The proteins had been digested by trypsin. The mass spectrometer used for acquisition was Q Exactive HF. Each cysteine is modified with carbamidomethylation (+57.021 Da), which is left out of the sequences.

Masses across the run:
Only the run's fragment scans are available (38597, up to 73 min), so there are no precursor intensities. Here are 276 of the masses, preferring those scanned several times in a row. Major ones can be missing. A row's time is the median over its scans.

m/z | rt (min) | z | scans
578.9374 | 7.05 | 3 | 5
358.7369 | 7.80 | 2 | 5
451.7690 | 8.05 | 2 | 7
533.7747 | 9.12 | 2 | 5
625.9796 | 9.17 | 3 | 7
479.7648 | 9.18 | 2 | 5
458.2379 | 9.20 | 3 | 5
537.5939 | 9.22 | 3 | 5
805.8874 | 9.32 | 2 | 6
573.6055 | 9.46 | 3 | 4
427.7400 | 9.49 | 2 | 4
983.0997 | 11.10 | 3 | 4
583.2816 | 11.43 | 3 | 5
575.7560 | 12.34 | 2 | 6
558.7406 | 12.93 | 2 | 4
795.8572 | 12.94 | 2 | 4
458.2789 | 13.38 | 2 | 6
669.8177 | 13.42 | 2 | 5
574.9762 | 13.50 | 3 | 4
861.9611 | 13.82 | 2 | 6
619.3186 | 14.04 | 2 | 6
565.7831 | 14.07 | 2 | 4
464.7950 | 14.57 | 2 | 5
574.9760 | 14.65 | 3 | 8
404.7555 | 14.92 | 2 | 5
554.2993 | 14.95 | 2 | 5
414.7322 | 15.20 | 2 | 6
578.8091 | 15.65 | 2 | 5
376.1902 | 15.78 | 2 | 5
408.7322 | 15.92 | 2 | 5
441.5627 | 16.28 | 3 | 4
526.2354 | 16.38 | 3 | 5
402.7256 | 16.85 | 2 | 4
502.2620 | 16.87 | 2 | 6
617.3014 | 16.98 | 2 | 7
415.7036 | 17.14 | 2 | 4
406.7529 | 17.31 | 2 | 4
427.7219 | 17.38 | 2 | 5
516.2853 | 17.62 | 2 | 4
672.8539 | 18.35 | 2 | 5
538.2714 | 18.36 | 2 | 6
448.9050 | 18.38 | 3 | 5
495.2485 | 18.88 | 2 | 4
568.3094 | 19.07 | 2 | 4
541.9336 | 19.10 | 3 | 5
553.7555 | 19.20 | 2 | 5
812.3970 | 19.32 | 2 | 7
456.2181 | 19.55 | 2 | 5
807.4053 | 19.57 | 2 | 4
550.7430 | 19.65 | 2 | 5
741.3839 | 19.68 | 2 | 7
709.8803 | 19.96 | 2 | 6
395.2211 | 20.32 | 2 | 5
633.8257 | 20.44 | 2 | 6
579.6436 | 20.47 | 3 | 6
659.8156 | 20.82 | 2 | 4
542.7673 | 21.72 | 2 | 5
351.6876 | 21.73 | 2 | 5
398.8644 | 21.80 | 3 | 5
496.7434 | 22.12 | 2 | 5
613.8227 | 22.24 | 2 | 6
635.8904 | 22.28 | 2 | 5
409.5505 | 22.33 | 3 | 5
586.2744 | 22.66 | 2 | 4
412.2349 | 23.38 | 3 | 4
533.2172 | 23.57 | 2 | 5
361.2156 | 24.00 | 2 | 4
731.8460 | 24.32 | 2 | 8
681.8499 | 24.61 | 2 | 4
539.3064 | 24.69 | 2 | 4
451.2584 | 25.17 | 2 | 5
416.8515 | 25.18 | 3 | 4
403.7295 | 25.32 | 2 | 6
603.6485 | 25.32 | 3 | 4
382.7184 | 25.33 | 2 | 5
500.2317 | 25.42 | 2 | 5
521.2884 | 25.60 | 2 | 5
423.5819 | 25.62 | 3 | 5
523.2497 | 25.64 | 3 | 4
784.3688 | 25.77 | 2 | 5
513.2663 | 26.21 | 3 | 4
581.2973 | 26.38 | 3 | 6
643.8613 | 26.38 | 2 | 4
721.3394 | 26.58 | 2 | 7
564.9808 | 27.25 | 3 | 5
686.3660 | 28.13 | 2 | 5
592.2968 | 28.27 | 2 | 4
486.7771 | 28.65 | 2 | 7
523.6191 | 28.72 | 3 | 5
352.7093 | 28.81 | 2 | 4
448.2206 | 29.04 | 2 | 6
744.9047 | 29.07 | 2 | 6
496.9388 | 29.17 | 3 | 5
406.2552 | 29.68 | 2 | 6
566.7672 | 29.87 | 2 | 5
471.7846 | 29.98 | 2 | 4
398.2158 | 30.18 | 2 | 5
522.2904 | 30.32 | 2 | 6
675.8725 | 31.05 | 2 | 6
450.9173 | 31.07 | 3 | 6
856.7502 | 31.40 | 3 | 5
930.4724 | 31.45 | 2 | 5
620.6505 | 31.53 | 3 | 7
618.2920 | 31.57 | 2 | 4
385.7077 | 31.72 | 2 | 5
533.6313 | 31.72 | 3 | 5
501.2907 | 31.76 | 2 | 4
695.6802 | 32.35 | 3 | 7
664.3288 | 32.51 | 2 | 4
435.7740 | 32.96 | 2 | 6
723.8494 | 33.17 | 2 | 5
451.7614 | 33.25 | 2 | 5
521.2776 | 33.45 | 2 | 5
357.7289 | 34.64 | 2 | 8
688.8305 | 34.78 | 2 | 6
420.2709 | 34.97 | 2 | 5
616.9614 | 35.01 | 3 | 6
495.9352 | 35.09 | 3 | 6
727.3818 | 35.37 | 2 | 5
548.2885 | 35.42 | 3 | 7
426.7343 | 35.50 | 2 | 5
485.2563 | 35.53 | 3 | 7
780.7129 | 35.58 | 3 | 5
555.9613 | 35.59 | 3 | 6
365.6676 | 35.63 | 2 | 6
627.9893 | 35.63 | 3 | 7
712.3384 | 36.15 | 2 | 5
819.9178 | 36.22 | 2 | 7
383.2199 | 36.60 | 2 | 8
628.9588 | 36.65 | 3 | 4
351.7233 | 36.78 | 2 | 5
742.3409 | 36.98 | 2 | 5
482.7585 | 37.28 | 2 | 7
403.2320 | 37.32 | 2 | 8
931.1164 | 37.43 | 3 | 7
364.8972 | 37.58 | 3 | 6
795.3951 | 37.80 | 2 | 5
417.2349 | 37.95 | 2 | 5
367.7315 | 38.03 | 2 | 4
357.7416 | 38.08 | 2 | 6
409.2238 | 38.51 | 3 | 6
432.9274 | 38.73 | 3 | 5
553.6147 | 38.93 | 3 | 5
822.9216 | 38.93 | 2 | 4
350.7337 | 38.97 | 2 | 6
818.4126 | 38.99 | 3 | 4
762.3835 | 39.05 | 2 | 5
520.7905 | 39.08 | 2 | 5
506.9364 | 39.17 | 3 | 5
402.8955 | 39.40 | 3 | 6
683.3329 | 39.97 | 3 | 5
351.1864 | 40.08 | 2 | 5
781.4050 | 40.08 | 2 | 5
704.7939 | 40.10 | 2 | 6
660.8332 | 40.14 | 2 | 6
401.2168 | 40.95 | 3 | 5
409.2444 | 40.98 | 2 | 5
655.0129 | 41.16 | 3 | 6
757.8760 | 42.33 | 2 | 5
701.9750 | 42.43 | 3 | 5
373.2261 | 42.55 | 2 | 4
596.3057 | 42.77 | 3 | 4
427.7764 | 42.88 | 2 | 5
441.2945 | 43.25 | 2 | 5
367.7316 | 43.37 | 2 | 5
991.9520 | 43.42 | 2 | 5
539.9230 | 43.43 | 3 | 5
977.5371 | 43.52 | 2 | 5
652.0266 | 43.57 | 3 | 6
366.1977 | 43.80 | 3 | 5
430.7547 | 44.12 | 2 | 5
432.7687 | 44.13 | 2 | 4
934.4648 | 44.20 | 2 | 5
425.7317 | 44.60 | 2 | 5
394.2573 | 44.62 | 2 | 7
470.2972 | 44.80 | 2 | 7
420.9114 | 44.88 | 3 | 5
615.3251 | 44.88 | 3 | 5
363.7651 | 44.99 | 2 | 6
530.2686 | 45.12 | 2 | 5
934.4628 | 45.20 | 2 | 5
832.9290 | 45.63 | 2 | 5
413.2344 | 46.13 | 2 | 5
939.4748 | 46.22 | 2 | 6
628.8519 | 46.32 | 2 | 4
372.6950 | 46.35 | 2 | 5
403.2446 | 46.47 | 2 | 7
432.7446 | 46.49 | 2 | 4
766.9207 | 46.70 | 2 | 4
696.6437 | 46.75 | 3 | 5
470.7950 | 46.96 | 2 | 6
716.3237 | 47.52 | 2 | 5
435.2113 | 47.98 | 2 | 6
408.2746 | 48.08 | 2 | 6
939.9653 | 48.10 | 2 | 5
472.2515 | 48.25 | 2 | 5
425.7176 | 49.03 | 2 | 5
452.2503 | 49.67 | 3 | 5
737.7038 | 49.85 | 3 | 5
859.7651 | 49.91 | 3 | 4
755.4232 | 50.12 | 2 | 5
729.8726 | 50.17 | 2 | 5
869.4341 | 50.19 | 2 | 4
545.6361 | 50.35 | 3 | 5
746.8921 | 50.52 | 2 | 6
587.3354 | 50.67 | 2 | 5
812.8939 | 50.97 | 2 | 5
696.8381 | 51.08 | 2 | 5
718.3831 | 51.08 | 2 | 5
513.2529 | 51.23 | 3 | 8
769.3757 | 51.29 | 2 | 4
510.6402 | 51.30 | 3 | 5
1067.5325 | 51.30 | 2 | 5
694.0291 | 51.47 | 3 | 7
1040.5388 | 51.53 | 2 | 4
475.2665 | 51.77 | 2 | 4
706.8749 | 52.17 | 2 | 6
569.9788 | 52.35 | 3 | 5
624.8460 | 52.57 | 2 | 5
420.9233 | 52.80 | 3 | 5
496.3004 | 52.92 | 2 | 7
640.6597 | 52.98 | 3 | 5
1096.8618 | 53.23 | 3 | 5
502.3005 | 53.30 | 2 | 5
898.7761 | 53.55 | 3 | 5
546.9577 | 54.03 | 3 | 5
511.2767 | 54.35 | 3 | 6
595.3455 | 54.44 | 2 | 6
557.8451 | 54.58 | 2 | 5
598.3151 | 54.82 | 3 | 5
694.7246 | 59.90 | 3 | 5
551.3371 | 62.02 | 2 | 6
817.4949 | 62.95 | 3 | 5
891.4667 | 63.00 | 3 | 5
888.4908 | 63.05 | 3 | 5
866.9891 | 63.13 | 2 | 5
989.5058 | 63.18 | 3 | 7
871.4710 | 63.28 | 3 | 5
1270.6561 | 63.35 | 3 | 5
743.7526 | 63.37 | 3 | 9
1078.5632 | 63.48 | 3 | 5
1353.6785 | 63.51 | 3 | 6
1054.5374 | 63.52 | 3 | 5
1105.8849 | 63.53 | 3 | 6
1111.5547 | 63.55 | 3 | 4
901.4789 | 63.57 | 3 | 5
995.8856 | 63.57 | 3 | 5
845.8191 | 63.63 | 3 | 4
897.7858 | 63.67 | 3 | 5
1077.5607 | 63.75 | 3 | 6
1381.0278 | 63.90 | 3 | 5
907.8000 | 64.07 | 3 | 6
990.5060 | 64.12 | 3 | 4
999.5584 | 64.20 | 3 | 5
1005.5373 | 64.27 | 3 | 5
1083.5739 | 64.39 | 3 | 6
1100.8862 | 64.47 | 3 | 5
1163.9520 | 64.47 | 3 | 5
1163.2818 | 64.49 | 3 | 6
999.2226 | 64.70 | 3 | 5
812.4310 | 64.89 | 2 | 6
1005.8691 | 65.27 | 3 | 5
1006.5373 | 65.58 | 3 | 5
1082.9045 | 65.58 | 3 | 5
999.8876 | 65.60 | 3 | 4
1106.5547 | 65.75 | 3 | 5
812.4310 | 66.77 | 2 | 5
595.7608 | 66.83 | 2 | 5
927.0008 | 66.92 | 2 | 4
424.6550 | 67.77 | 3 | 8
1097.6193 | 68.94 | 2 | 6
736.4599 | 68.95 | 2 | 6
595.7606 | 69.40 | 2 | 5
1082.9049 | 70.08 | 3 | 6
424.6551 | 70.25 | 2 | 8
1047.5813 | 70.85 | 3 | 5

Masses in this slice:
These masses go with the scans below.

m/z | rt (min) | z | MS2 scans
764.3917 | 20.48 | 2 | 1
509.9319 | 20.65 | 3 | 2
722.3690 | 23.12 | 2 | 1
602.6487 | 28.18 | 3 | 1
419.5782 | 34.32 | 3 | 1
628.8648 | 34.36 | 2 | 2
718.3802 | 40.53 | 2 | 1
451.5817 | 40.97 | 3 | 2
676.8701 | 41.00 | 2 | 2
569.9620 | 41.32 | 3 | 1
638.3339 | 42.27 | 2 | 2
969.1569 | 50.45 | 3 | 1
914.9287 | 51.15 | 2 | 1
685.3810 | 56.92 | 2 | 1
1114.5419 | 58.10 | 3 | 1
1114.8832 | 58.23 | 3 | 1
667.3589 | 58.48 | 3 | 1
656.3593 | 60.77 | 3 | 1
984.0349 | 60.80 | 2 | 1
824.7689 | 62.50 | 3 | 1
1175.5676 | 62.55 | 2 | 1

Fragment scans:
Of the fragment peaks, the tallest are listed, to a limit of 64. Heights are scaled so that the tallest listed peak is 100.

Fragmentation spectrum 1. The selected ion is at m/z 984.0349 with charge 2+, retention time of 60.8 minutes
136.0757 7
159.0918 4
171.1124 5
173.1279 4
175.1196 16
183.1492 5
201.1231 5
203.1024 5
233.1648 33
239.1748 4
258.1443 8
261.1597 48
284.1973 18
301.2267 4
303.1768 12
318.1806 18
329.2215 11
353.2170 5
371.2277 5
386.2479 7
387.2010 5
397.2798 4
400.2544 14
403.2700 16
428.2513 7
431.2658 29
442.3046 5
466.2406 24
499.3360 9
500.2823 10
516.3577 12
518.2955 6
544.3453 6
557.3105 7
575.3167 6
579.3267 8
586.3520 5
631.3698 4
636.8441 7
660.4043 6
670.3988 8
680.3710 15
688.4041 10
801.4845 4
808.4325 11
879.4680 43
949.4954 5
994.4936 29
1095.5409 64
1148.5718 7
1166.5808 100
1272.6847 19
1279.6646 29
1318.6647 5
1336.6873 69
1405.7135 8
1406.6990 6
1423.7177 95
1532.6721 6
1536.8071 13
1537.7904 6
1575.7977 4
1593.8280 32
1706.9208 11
Proposed peptide: LFIGLSGLATDAQTLYQR (prob. 99%)
Peak identities:
  175.12 y1
  303.18 y2
  466.24 y3
  579.33 y4
  680.37 y5
  808.43 y6
  879.47 y7
  994.49 y8
  1095.54 y9
  1166.58 y10
  1279.66 y11
  1336.69 y12
  1423.72 y13
  1536.81 y14
  1593.83 y15
  1706.92 y16
  261.16 b2
  431.27 b4
  544.35 b5
  688.40 b7
  801.48 b8
  1148.57 y10-H2O
  1318.66 y12-H2O
  1405.71 y13-H2O
  1406.70 y13-NH3
  1575.80 y15-H2O
  670.40 b7-H2O
  233.16 a2
  403.27 a4
  516.36 a5
  660.40 a7
  171.11 internal IG
  173.13 internal LS-CO
  201.12 internal LS
  258.14 internal GLS
  284.20 internal IGL
  318.18 internal FIG
  371.23 internal IGLS
  136.08 imm. Y

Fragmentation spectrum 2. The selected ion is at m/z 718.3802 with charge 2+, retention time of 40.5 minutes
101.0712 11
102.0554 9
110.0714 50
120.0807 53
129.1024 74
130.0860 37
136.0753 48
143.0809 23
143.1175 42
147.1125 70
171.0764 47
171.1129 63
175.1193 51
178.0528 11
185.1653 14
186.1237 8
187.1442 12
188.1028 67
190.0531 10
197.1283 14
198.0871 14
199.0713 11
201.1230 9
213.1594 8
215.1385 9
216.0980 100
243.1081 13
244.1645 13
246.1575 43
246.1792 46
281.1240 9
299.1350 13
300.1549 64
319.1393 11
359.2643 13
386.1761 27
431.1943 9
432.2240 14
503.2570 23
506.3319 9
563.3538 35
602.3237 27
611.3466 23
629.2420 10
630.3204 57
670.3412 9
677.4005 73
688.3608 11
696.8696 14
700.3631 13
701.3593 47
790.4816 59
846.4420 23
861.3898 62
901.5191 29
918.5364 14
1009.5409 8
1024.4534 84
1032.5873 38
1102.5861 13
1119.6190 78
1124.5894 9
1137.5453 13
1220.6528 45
Proposed peptide: NTSTNQINGFIVK (prob. 75%); else NTTSNQINGFIVK (prob. 20%)
Peak identities for the first candidate:
  147.11 y1
  246.18 y2
  359.26 y3
  506.33 y4
  563.35 y5
  677.40 y6
  790.48 y7
  918.54 y8
  1032.59 y9
  1220.65 y11
  216.10 b2
  129.10 y1-H2O
  130.09 y1-NH3
  901.52 y8-NH3
  602.32 y11-NH3++
  198.09 b2-H2O
  199.07 b2-NH3
  629.24 b6-NH3
  188.10 a2
  319.14 internal NGF
  432.22 internal INGF
  101.07 imm. Q
  120.08 imm. F

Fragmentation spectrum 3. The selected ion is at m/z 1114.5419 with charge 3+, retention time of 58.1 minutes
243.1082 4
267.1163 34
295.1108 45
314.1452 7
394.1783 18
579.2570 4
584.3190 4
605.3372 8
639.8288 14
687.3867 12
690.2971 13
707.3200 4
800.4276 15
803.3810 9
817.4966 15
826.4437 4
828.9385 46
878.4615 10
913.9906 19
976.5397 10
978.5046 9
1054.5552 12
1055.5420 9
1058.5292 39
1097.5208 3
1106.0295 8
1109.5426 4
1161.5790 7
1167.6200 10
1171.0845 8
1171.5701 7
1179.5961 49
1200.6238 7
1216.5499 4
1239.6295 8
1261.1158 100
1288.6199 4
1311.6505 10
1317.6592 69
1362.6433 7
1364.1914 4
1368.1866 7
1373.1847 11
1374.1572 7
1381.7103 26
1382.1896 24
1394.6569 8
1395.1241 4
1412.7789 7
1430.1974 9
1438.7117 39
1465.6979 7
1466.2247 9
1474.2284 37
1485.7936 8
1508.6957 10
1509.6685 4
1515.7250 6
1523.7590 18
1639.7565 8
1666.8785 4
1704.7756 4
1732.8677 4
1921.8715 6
Proposed peptide: YMVANQLYELCEAVGPDPTRSELVPAYVR via the M+1 peak (prob. 90%)
Peak identities:
  605.34 y5
  817.50 y7
  800.43 y14++
  828.94 y15++
  878.46 y16++
  913.99 y17++
  978.50 y18++
  1058.53 y19++
  1179.60 y21++
  1261.12 y22++
  1317.66 y23++
  1381.71 y24++
  1438.71 y25++
  1474.23 y26++
  1523.76 y27++
  295.11 b2
  394.18 b3
  579.26 b5
  707.32 b6
  687.39 y6-NH3
  1171.08 y21-NH3++
  1373.18 y24-NH3++
  1430.20 y25-NH3++
  1465.70 y26-NH3++
  690.30 b6-NH3
  803.38 b7-NH3
  267.12 a2
  243.11 internal NQ
  314.15 internal ANQ

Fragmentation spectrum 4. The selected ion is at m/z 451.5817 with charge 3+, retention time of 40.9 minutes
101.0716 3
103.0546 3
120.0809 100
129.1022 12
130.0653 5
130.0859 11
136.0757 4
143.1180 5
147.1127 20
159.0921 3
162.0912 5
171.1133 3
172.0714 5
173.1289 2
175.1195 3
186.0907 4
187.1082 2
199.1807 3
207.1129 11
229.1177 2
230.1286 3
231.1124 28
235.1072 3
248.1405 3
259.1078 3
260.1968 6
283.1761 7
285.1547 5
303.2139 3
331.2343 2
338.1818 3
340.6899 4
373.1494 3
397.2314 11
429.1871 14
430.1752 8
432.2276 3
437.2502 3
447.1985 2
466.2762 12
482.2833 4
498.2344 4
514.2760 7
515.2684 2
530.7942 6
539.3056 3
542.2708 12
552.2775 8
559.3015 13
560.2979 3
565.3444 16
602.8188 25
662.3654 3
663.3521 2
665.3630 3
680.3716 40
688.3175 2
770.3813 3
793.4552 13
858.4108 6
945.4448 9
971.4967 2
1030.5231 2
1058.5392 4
Proposed peptide: QFNGLLDVYRK (prob. 50%); else QFNGLIDVYRK (prob. 50%)
Peak identities for the first candidate:
  147.11 y1
  303.21 y2
  466.28 y3
  565.34 y4
  283.18 y4++
  680.37 y5
  340.69 y5++
  793.46 y6
  397.23 y6++
  482.28 y8++
  539.31 y9++
  447.20 b4
  129.10 y1-H2O
  130.09 y1-NH3
  662.37 y5-H2O
  530.79 y9-NH3++
  259.11 b2-NH3
  373.15 b3-NH3
  429.19 b4-H2O
  430.18 b4-NH3
  542.27 b5-H2O
  770.38 b7-H2O
  101.07 a1
  248.14 a2
  143.12 internal GL-CO
  171.11 internal GL
  172.07 internal NG
  229.12 internal LD
  285.15 internal NGL
  120.08 imm. F
  136.08 imm. Y

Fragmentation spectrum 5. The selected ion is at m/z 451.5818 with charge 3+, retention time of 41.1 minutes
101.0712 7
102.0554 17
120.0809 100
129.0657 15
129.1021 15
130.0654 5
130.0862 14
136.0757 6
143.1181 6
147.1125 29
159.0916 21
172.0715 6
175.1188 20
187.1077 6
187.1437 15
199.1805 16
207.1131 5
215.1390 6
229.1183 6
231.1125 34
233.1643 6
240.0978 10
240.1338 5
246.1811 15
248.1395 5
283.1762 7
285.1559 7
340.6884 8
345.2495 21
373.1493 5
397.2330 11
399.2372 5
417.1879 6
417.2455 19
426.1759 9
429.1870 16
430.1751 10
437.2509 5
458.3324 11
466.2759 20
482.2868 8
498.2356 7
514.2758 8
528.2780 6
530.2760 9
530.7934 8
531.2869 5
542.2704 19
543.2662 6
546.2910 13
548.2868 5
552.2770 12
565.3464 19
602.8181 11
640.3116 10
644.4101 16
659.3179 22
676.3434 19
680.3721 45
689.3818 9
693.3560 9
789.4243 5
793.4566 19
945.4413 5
Proposed peptide: QFNGLLDVYRK (prob. 50%); else QFNGLIDVYRK (prob. 50%)
Peak identities for the first candidate:
  147.11 y1
  466.28 y3
  565.35 y4
  283.18 y4++
  680.37 y5
  340.69 y5++
  793.46 y6
  397.23 y6++
  482.29 y8++
  129.10 y1-H2O
  130.09 y1-NH3
  530.79 y9-NH3++
  373.15 b3-NH3
  429.19 b4-H2O
  430.18 b4-NH3
  542.27 b5-H2O
  101.07 a1
  248.14 a2
  172.07 internal NG
  229.12 internal LD
  285.16 internal NGL
  120.08 imm. F
  136.08 imm. Y

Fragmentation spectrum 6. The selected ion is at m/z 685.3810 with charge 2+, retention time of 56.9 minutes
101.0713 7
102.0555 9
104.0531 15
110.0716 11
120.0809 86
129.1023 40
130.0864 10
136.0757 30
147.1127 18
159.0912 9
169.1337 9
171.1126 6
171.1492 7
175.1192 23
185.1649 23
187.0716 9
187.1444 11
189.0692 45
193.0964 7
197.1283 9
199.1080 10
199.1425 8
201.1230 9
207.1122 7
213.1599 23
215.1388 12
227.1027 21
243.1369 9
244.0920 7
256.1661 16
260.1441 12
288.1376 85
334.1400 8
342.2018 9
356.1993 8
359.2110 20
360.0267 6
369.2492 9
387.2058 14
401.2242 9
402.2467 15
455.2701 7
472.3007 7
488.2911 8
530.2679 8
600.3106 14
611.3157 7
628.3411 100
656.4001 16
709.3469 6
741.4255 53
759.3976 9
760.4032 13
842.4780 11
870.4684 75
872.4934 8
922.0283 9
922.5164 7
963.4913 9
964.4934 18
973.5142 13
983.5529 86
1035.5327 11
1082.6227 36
Proposed peptide: MGVVLELPEGGLR (prob. 99%)
Peak identities:
  175.12 y1
  402.25 y4
  628.34 y6
  741.43 y7
  870.47 y8
  983.55 y9
  1082.62 y10
  189.07 b2
  288.14 b3
  387.21 b4
  260.14 a3
  359.21 a4
  171.11 internal GL
  171.15 internal VV-CO
  185.16 internal VL-CO
  187.07 internal EG
  199.11 internal PE-CO
  199.14 internal VV
  213.16 internal VL
  227.10 internal PE
  244.09 internal EGG
  256.17 internal GVV
  342.20 internal VLE
  369.25 internal GVVL
  102.06 imm. E
  104.05 imm. M

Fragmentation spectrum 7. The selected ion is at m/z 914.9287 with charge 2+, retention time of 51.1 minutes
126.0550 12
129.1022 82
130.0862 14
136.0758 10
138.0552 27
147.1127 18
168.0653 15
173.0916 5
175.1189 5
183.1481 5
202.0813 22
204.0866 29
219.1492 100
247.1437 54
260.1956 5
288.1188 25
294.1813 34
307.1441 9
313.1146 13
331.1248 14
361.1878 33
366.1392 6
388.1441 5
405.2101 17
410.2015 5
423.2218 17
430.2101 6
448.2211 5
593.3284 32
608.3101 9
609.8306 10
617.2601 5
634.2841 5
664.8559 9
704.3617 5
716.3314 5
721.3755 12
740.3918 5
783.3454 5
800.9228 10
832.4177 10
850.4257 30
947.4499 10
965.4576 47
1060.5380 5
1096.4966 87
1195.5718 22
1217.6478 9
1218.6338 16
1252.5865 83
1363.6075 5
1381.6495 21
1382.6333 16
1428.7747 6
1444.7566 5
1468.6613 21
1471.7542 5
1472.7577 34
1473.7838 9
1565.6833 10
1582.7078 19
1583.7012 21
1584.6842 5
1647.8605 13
Proposed peptide: not identified

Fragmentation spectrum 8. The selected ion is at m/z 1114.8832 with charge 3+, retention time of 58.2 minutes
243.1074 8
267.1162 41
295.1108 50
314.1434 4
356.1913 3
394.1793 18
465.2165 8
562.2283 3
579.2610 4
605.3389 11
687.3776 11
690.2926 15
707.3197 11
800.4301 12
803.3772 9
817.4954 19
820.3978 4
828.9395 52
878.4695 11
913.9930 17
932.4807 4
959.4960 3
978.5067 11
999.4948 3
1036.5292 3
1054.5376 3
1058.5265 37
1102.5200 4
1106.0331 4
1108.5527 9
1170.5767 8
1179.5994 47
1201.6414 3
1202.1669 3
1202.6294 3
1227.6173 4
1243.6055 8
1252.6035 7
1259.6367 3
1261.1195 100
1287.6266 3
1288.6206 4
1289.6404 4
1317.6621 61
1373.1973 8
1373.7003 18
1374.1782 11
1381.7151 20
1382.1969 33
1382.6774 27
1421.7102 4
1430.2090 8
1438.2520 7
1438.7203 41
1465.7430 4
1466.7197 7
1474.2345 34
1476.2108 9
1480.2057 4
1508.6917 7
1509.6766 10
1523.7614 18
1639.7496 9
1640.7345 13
Proposed peptide: YMVANQLYELCEAVGPDPTRSELVPAYVR via the M+2 peak (prob. 99%)
Peak identities:
  605.34 y5
  817.50 y7
  800.43 y14++
  828.94 y15++
  878.47 y16++
  913.99 y17++
  978.51 y18++
  1058.53 y19++
  1179.60 y21++
  1261.12 y22++
  1317.66 y23++
  1381.72 y24++
  1438.72 y25++
  1474.23 y26++
  1523.76 y27++
  295.11 b2
  394.18 b3
  465.22 b4
  579.26 b5
  707.32 b6
  820.40 b7
  687.38 y6-NH3
  1170.58 y21-H2O++
  1252.60 y22-NH3++
  1373.20 y24-NH3++
  1430.21 y25-NH3++
  1465.74 y26-NH3++
  562.23 b5-NH3
  690.29 b6-NH3
  803.38 b7-NH3
  267.12 a2
  1108.55 precursor-NH3+++
  243.11 internal NQ
  314.14 internal ANQ
  356.19 internal NQL
  1373.70 y24-NH3++ iso1

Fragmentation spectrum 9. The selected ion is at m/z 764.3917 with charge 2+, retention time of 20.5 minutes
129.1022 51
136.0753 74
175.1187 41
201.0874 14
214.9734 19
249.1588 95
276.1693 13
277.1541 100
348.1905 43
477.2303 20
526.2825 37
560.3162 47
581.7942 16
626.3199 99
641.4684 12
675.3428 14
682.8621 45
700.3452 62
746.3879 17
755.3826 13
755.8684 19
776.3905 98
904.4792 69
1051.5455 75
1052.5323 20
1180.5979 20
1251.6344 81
Proposed peptide: YLAEFKTDQERK (prob. 99%)
Peak identities:
  560.32 y4
  675.34 y5
  776.39 y6
  904.48 y7
  1051.55 y8
  526.28 y8++
  1180.60 y9
  1251.63 y10
  626.32 y10++
  682.86 y11++
  277.15 b2
  348.19 b3
  477.23 b4
  129.10 y1-H2O
  581.79 y9-H2O++
  249.16 a2
  755.38 precursor-H2O++
  201.09 internal AE
  276.17 internal FK
  136.08 imm. Y

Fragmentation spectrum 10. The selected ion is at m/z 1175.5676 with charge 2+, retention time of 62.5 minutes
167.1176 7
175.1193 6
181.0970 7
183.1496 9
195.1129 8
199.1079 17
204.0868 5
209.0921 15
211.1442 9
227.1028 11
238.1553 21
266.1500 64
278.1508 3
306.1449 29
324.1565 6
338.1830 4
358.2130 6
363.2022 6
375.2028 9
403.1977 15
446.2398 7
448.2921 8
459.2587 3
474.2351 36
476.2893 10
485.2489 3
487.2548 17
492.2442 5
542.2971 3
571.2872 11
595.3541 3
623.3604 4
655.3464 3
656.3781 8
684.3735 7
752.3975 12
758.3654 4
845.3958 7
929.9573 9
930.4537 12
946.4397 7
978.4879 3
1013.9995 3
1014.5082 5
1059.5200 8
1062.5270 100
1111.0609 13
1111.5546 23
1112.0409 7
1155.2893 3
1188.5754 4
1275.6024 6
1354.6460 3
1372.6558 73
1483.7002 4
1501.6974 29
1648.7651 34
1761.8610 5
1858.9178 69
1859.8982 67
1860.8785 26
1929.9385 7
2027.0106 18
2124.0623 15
Proposed peptide: EPPPAPLFEPGELMSWSFYR (prob. 99%)
Peak identities:
  175.12 y1
  338.18 y2
  485.25 y3
  758.37 y5
  845.40 y6
  1275.60 y10
  1372.66 y11
  1501.70 y12
  1648.77 y13
  1761.86 y14
  1858.92 y15
  929.96 y15++
  1929.94 y16
  2027.01 y17
  1014.00 y17++
  2124.06 y18
  1062.53 y18++
  1111.06 y19++
  227.10 b2
  324.16 b3
  492.24 b5
  978.49 b9
  1354.65 y11-H2O
  1483.70 y12-H2O
  209.09 b2-H2O
  306.14 b3-H2O
  403.20 b4-H2O
  474.24 b5-H2O
  571.29 b6-H2O
  684.37 b7-H2O
  199.11 a2
  167.12 internal PP-CO
  183.15 internal PL-CO
  195.11 internal PP
  211.14 internal PL
  266.15 internal PPA
  358.21 internal PLF
  476.29 internal PPAPL
  623.36 internal PPAPLF
  655.35 internal PAPLFE
  930.45 y15++ iso1
  1014.51 y17++ iso1
  1111.55 y19++ iso1

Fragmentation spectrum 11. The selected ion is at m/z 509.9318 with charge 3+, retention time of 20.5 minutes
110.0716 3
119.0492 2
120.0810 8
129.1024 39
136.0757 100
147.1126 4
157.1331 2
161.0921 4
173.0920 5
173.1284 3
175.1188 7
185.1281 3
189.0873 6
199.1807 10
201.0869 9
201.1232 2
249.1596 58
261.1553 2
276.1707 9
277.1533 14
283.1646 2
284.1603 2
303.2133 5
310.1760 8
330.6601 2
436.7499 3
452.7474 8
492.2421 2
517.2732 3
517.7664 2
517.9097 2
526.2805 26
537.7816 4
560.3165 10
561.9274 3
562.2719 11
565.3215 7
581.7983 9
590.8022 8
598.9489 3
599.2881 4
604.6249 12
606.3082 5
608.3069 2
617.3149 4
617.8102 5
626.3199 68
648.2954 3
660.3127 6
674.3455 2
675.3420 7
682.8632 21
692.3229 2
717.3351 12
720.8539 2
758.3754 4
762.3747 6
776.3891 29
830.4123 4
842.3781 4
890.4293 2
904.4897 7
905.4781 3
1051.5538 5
Same neutral mass as scan 9, at another charge and at about the same time. Recurring here: scan 9's y4, y5, y6, y7, y8, y8++, y10++ and y11++.
Proposed peptide: YLAEFKTDQERK (prob. 99%)
Peak identities:
  147.11 y1
  303.21 y2
  560.32 y4
  675.34 y5
  776.39 y6
  904.49 y7
  452.75 y7++
  1051.55 y8
  526.28 y8++
  590.80 y9++
  626.32 y10++
  682.86 y11++
  277.15 b2
  129.10 y1-H2O
  758.38 y6-H2O
  517.27 y8-H2O++
  517.77 y8-NH3++
  581.80 y9-H2O++
  617.31 y10-H2O++
  617.81 y10-NH3++
  674.35 y11-NH3++
  249.16 a2
  157.13 internal LA-CO
  173.09 internal AE-CO
  185.13 internal LA
  201.09 internal AE
  276.17 internal FK
  492.24 internal FKTD
  120.08 imm. F
  136.08 imm. Y

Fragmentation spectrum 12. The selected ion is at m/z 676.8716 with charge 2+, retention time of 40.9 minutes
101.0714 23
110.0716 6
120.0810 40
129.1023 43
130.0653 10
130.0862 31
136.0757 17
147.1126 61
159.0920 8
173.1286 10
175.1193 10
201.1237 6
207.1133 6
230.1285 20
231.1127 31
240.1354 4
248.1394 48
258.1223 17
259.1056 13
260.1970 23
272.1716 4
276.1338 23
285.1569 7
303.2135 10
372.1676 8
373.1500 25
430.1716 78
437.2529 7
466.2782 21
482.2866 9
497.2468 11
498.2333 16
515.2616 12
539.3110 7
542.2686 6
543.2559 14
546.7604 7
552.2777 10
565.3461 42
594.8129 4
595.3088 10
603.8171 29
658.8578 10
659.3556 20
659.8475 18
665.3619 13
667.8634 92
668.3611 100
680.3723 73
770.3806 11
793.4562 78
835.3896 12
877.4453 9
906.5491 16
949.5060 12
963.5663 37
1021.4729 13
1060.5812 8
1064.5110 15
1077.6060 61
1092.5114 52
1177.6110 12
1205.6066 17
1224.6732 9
Proposed peptide: QFNGLLDVYRK (prob. 50%); else QFNGLIDVYRK (prob. 50%)
Peak identities for the first candidate:
  147.11 y1
  303.21 y2
  466.28 y3
  565.35 y4
  680.37 y5
  793.46 y6
  906.55 y7
  963.57 y8
  482.29 y8++
  1077.61 y9
  539.31 y9++
  1224.67 y10
  276.13 b2
  603.82 b10++
  129.10 y1-H2O
  130.09 y1-NH3
  1060.58 y9-NH3
  258.12 b2-H2O
  259.11 b2-NH3
  372.17 b3-H2O
  373.15 b3-NH3
  430.17 b4-NH3
  542.27 b5-H2O
  543.26 b5-NH3
  770.38 b7-H2O
  594.81 b10-H2O++
  595.31 b10-NH3++
  101.07 a1
  248.14 a2
  667.86 precursor-H2O++
  668.36 precursor-NH3++
  285.16 internal NGL
  120.08 imm. F
  136.08 imm. Y

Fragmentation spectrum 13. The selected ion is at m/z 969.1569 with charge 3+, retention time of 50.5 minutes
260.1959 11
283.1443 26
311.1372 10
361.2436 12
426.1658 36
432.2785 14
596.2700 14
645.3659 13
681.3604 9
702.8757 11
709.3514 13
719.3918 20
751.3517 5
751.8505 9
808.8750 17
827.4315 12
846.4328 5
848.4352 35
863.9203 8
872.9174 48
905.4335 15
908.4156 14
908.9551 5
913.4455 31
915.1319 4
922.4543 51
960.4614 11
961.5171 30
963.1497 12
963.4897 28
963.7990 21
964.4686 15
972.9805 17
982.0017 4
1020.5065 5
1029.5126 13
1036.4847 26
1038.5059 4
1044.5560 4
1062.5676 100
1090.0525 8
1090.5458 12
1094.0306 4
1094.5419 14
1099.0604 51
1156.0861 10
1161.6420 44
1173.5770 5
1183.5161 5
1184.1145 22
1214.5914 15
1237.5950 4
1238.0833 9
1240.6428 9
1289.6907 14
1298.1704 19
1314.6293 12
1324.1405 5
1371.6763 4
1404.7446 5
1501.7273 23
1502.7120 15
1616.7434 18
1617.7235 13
Proposed peptide: YFDLGLPHRDATDDKVTIESAEATLK (prob. 99%)
Peak identities:
  260.20 y2
  361.24 y3
  432.28 y4
  719.39 y7
  848.44 y8
  961.52 y9
  1062.57 y10
  1161.64 y11
  645.37 y12++
  1404.74 y13
  702.88 y13++
  846.43 y16++
  982.00 y18++
  1099.06 y20++
  1184.11 y22++
  1240.64 y23++
  827.43 y23+++
  1298.17 y24++
  1371.68 y25++
  311.14 b2
  426.17 b3
  596.27 b5
  709.35 b6
  1214.59 b10
  1501.73 b13
  751.35 b13++
  1616.74 b14
  808.88 b14++
  872.92 b15++
  922.45 b16++
  972.98 b17++
  1029.51 b18++
  1094.03 b19++
  1237.60 b22++
  1044.56 y10-H2O
  1090.05 y20-H2O++
  1090.55 y20-NH3++
  863.92 b15-H2O++
  913.45 b16-H2O++
  964.47 b17-NH3++
  1020.51 b18-H2O++
  1314.63 b24-H2O++
  283.14 a2
  681.36 a6
  963.15 precursor-H2O+++
  963.49 precursor-NH3+++
  751.85 b13++ iso1

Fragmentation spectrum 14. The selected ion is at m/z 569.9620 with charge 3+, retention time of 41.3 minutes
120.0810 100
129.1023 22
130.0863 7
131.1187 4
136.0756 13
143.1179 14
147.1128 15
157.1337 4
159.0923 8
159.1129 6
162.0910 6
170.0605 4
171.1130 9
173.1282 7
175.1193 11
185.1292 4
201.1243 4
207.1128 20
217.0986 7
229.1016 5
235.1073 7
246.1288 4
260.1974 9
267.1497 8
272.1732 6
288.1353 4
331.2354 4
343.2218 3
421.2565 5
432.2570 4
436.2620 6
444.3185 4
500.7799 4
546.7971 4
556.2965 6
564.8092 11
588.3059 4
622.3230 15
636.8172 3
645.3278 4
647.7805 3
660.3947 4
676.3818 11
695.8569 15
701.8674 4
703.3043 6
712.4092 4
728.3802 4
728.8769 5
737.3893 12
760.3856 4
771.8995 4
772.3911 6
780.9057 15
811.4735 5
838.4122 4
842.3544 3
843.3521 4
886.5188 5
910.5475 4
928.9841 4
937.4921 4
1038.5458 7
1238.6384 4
Proposed peptide: FSALNHTNYSELALK (prob. 99%)
Peak identities:
  147.11 y1
  260.20 y2
  331.24 y3
  444.32 y4
  660.39 y6
  937.49 y8
  1038.55 y9
  588.31 y10++
  645.33 y11++
  701.87 y12++
  737.39 y13++
  780.91 y14++
  235.11 b2
  129.10 y1-H2O
  130.09 y1-NH3
  636.82 y11-NH3++
  728.38 y13-H2O++
  728.88 y13-NH3++
  771.90 y14-H2O++
  217.10 b2-H2O
  288.14 b3-H2O
  207.11 a2
  157.13 internal AL-CO
  185.13 internal AL
  120.08 imm. F
  136.08 imm. Y

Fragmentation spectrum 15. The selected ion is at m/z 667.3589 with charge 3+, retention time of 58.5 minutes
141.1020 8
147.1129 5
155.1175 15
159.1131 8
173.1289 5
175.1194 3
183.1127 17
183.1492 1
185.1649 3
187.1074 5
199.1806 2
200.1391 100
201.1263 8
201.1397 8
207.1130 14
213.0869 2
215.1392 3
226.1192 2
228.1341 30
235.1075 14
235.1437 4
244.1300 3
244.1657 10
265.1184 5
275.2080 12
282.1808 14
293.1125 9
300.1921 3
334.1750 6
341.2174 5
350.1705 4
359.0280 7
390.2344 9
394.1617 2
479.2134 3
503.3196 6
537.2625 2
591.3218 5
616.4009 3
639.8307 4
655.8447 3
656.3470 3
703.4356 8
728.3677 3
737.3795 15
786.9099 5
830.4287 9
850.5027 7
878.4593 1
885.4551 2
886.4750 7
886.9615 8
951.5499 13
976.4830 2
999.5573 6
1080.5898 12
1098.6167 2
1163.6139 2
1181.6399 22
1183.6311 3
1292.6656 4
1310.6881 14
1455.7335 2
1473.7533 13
Proposed peptide: none found

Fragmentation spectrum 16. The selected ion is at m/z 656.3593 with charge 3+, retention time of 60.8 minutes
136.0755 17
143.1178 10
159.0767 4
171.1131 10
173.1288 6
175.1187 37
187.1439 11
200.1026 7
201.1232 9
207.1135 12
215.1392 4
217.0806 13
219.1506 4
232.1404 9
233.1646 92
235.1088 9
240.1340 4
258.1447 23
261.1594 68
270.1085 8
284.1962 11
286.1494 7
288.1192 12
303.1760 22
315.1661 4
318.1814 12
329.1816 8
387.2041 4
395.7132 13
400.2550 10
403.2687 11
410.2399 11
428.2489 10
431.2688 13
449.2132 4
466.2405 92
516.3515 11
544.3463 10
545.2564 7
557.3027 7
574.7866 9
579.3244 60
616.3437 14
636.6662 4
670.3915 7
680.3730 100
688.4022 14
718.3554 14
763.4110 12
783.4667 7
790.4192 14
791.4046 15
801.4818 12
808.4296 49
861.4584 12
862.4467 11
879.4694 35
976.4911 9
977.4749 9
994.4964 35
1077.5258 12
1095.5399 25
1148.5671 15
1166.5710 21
The same neutral mass as scan 1, at another charge and at about the same time. Shared peaks include scan 1's y3, y4, y5, y6, y7, y8, y9 and y10.
Proposed peptide: LFIGLSGLATDAQTLYQR (prob. 99%)
Peak identities:
  175.12 y1
  303.18 y2
  466.24 y3
  579.32 y4
  680.37 y5
  808.43 y6
  879.47 y7
  994.50 y8
  1095.54 y9
  1166.57 y10
  261.16 b2
  431.27 b4
  544.35 b5
  688.40 b7
  801.48 b8
  286.15 y2-NH3
  449.21 y3-NH3
  790.42 y6-H2O
  791.40 y6-NH3
  395.71 y6-H2O++
  861.46 y7-H2O
  862.45 y7-NH3
  976.49 y8-H2O
  977.47 y8-NH3
  1077.53 y9-H2O
  1148.57 y10-H2O
  574.79 y10-H2O++
  670.39 b7-H2O
  783.47 b8-H2O
  233.16 a2
  403.27 a4
  516.35 a5
  143.12 internal IG-CO
  171.11 internal IG
  173.13 internal LS-CO
  187.14 internal TL-CO
  200.10 internal AQ
  201.12 internal LS
  215.14 internal TL
  217.08 internal TD
  240.13 internal GLS-H2O
  258.14 internal GLS
  270.11 internal ATD-H2O
  284.20 internal IGL
  288.12 internal ATD
  315.17 internal GLSG
  318.18 internal FIG
  329.18 internal SGLA
  136.08 imm. Y

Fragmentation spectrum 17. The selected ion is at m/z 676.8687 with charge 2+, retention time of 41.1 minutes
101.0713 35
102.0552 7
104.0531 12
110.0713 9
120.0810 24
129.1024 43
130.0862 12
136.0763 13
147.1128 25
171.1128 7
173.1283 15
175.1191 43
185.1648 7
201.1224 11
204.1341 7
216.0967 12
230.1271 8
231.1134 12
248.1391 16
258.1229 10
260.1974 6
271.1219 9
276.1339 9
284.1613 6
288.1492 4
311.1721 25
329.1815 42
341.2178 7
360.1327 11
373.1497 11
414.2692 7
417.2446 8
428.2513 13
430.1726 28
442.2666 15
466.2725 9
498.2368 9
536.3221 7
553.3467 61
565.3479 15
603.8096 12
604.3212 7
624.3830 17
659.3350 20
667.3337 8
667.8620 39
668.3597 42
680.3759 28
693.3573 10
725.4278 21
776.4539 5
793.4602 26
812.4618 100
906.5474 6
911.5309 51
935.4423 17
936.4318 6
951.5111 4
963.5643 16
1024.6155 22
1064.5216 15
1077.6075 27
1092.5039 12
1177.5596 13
Proposed peptide: QFNGLLDVYRK (prob. 50%); else QFNGLIDVYRK (prob. 50%)
Peak identities for the first candidate:
  147.11 y1
  466.27 y3
  565.35 y4
  680.38 y5
  793.46 y6
  906.55 y7
  963.56 y8
  1077.61 y9
  276.13 b2
  603.81 b10++
  129.10 y1-H2O
  130.09 y1-NH3
  604.32 y10-NH3++
  258.12 b2-H2O
  373.15 b3-NH3
  430.17 b4-NH3
  101.07 a1
  248.14 a2
  667.86 precursor-H2O++
  668.36 precursor-NH3++
  120.08 imm. F
  136.08 imm. Y

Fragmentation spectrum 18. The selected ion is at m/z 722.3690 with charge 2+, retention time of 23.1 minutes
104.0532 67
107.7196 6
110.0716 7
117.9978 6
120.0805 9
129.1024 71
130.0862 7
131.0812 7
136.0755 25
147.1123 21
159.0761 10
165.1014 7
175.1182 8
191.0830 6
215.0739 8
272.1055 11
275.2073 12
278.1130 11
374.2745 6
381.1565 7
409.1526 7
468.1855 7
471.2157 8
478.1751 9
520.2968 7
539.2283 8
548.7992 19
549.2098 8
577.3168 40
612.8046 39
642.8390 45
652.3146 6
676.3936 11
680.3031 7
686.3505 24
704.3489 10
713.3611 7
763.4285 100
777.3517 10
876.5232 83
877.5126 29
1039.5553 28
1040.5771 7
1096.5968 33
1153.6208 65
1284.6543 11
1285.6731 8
Proposed peptide: ASMGGYISSQSVKK via the M+1 peak (prob. 99%)
Peak identities:
  147.11 y1
  275.21 y2
  374.27 y3
  676.39 y6
  763.43 y7
  876.52 y8
  520.30 y9++
  1096.60 y10
  548.80 y10++
  1153.62 y11
  577.32 y11++
  1284.65 y12
  642.84 y12++
  686.35 y13++
  159.08 b2
  680.30 b7
  129.10 y1-H2O
  130.09 y1-NH3
  272.11 b3-H2O
  549.21 b6-H2O
  131.08 a2
  652.31 a7
  713.36 precursor-NH3++
  278.11 internal GGY
  409.15 internal MGGY
  104.05 imm. M
  136.08 imm. Y

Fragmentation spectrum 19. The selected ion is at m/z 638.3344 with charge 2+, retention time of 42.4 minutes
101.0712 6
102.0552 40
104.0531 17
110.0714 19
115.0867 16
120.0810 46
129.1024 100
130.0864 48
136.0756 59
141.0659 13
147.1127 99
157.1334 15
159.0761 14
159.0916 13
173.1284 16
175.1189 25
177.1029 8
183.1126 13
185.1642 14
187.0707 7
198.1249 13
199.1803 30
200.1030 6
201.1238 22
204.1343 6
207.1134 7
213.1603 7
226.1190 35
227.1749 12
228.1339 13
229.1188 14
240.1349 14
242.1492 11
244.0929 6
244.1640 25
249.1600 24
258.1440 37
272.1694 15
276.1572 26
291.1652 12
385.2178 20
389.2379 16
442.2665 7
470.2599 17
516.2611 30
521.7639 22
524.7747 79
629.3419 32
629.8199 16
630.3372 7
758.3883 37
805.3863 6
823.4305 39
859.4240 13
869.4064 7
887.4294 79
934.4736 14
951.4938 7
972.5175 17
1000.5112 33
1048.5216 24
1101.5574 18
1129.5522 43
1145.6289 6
Proposed peptide: RIDMIEELEK (prob. 99%)
Peak identities:
  147.11 y1
  276.16 y2
  389.24 y3
  385.22 b3
  516.26 b4
  629.34 b5
  758.39 b6
  887.43 b7
  1000.51 b8
  1129.55 b9
  129.10 y1-H2O
  130.09 y1-NH3
  258.14 y2-H2O
  1101.56 y9-H2O
  869.41 b7-H2O
  972.52 a8
  629.82 precursor-NH3++
  102.06 imm. E
  104.05 imm. M

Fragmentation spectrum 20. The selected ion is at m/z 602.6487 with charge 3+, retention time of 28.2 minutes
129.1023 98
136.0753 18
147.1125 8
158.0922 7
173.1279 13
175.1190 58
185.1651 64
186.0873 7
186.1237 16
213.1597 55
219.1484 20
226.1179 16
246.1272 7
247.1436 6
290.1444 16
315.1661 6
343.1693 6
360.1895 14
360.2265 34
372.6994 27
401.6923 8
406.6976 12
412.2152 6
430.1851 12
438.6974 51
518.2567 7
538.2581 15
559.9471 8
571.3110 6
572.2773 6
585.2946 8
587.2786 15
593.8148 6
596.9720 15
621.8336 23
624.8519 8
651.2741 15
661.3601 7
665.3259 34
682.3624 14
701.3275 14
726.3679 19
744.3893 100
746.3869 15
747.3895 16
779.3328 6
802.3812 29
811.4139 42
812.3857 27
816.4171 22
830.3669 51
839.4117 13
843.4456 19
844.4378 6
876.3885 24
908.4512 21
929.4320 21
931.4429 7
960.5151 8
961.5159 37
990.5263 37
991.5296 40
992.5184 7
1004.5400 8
Proposed peptide: KPEHQGLTLHFVEDR (prob. 99%)
Peak identities:
  175.12 y1
  290.14 y2
  518.26 y4
  665.33 y5
  802.38 y6
  401.69 y6++
  593.81 y10++
  726.37 y12++
  839.41 y14++
  559.95 y14+++
  1004.54 b9
  571.31 b10++
  816.42 b14++
  158.09 y1-NH3
  585.29 y10-NH3++
  596.97 precursor-NH3+++

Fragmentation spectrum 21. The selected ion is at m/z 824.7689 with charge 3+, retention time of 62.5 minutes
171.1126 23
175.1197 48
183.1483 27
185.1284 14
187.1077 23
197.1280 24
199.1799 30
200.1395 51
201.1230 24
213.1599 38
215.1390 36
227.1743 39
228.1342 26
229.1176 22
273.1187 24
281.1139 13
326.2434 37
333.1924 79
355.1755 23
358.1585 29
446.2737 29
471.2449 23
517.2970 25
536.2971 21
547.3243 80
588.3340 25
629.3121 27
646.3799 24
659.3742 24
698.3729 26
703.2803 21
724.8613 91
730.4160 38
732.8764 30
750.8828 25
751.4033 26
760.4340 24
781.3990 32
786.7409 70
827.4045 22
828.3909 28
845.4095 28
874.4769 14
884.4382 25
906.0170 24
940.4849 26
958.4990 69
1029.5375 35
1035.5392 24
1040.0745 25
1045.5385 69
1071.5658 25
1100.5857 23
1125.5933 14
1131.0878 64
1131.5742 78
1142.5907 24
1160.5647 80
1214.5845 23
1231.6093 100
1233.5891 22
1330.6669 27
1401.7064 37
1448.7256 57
Proposed peptide: VSWSLTGNILAVADGNNNVTLWK (prob. 99%)
Peak identities:
  333.19 y2
  446.27 y3
  547.32 y4
  646.38 y5
  760.43 y6
  874.48 y7
  1045.54 y9
  1160.56 y10
  1231.61 y11
  1330.67 y12
  1401.71 y13
  187.11 b2
  845.41 b8
  958.50 b9
  1071.57 b10
  1214.58 y11-NH3
  355.18 b3-H2O
  827.40 b8-H2O
  828.39 b8-NH3
  940.48 b9-H2O
  1125.59 b11-NH3
  273.12 internal TGN

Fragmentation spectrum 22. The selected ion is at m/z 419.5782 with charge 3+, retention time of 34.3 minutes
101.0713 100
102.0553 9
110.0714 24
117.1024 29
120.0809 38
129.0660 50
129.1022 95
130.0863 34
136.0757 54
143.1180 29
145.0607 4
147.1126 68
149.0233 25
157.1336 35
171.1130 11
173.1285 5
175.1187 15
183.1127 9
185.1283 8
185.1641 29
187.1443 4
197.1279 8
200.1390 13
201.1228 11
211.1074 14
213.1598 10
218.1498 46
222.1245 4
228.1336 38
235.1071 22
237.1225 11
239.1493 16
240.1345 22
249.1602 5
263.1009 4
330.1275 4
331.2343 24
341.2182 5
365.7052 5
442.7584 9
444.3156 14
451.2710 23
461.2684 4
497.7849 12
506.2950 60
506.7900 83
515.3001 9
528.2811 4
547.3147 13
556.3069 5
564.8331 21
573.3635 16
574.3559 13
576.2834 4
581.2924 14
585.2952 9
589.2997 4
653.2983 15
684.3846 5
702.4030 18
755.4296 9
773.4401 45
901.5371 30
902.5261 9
Proposed peptide: GAVQKAEEILAK (prob. 99%)
Peak identities:
  147.11 y1
  218.15 y2
  331.23 y3
  444.32 y4
  573.36 y5
  702.40 y6
  773.44 y7
  901.54 y8
  451.27 y8++
  515.30 y9++
  564.83 y10++
  129.07 b2
  228.13 b3
  129.10 y1-H2O
  130.09 y1-NH3
  201.12 y2-NH3
  755.43 y7-H2O
  442.76 y8-NH3++
  506.30 y9-H2O++
  506.79 y9-NH3++
  101.07 a2
  200.14 a3
  143.12 internal AV-CO
  157.13 internal LA-CO
  171.11 internal AV
  185.13 internal LA
  330.13 internal AEE
  102.06 imm. E

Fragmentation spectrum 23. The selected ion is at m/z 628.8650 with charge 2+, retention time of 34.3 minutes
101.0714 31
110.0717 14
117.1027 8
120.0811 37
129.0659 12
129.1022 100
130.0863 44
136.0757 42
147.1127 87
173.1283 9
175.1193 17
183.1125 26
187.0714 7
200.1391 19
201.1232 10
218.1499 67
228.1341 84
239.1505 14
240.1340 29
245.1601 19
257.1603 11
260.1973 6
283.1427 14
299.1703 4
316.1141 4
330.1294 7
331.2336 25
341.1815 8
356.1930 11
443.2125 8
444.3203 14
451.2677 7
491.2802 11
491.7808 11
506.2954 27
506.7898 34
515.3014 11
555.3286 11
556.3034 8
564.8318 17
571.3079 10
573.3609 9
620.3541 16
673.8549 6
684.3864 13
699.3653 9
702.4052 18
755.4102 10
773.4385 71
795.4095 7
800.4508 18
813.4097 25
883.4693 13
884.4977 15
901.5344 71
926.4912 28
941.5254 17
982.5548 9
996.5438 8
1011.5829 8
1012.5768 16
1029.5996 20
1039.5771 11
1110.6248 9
Same neutral mass as scan 22, at another charge and at about the same time. The peaks in common include that scan's y4, y5, y6, y7, y8, y8++, y9++ and y10++.
Proposed peptide: GAVQKAEEILAK (prob. 99%)
Peak identities:
  147.11 y1
  218.15 y2
  331.23 y3
  444.32 y4
  573.36 y5
  702.41 y6
  773.44 y7
  901.53 y8
  451.27 y8++
  1029.60 y9
  515.30 y9++
  564.83 y10++
  129.07 b2
  228.13 b3
  356.19 b4
  555.33 b6
  813.41 b8
  926.49 b9
  1039.58 b10
  1110.62 b11
  129.10 y1-H2O
  130.09 y1-NH3
  201.12 y2-NH3
  684.39 y6-H2O
  1011.58 y9-H2O
  1012.58 y9-NH3
  506.30 y9-H2O++
  506.79 y9-NH3++
  101.07 a2
  200.14 a3
  620.35 precursor-NH3++
  257.16 internal QK
  299.17 internal AVQ
  330.13 internal AEE
  443.21 internal AEEI

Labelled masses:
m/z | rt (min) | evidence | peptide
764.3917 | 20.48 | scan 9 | YLAEFKTDQERK
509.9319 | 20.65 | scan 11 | YLAEFKTDQERK
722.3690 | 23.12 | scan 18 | ASMGGYISSQSVKK via the M+1 peak
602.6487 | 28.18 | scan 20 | KPEHQGLTLHFVEDR
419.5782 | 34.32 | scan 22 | GAVQKAEEILAK
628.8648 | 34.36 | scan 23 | GAVQKAEEILAK
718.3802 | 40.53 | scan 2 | NTSTNQINGFIVK (uncertain)
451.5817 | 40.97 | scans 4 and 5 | QFNGLLDVYRK (I or L uncertain)
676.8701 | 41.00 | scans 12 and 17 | QFNGLLDVYRK (I or L uncertain)
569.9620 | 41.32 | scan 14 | FSALNHTNYSELALK
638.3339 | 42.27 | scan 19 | RIDMIEELEK
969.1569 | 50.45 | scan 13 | YFDLGLPHRDATDDKVTIESAEATLK
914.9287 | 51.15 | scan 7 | unlabelled
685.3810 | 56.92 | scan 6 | MGVVLELPEGGLR
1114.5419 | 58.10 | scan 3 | YMVANQLYELCEAVGPDPTRSELVPAYVR via the M+1 peak
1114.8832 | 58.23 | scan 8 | YMVANQLYELCEAVGPDPTRSELVPAYVR via the M+2 peak
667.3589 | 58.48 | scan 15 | unlabelled
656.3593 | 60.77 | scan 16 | LFIGLSGLATDAQTLYQR
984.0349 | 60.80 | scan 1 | LFIGLSGLATDAQTLYQR
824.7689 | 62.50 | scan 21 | VSWSLTGNILAVADGNNNVTLWK
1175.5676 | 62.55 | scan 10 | EPPPAPLFEPGELMSWSFYR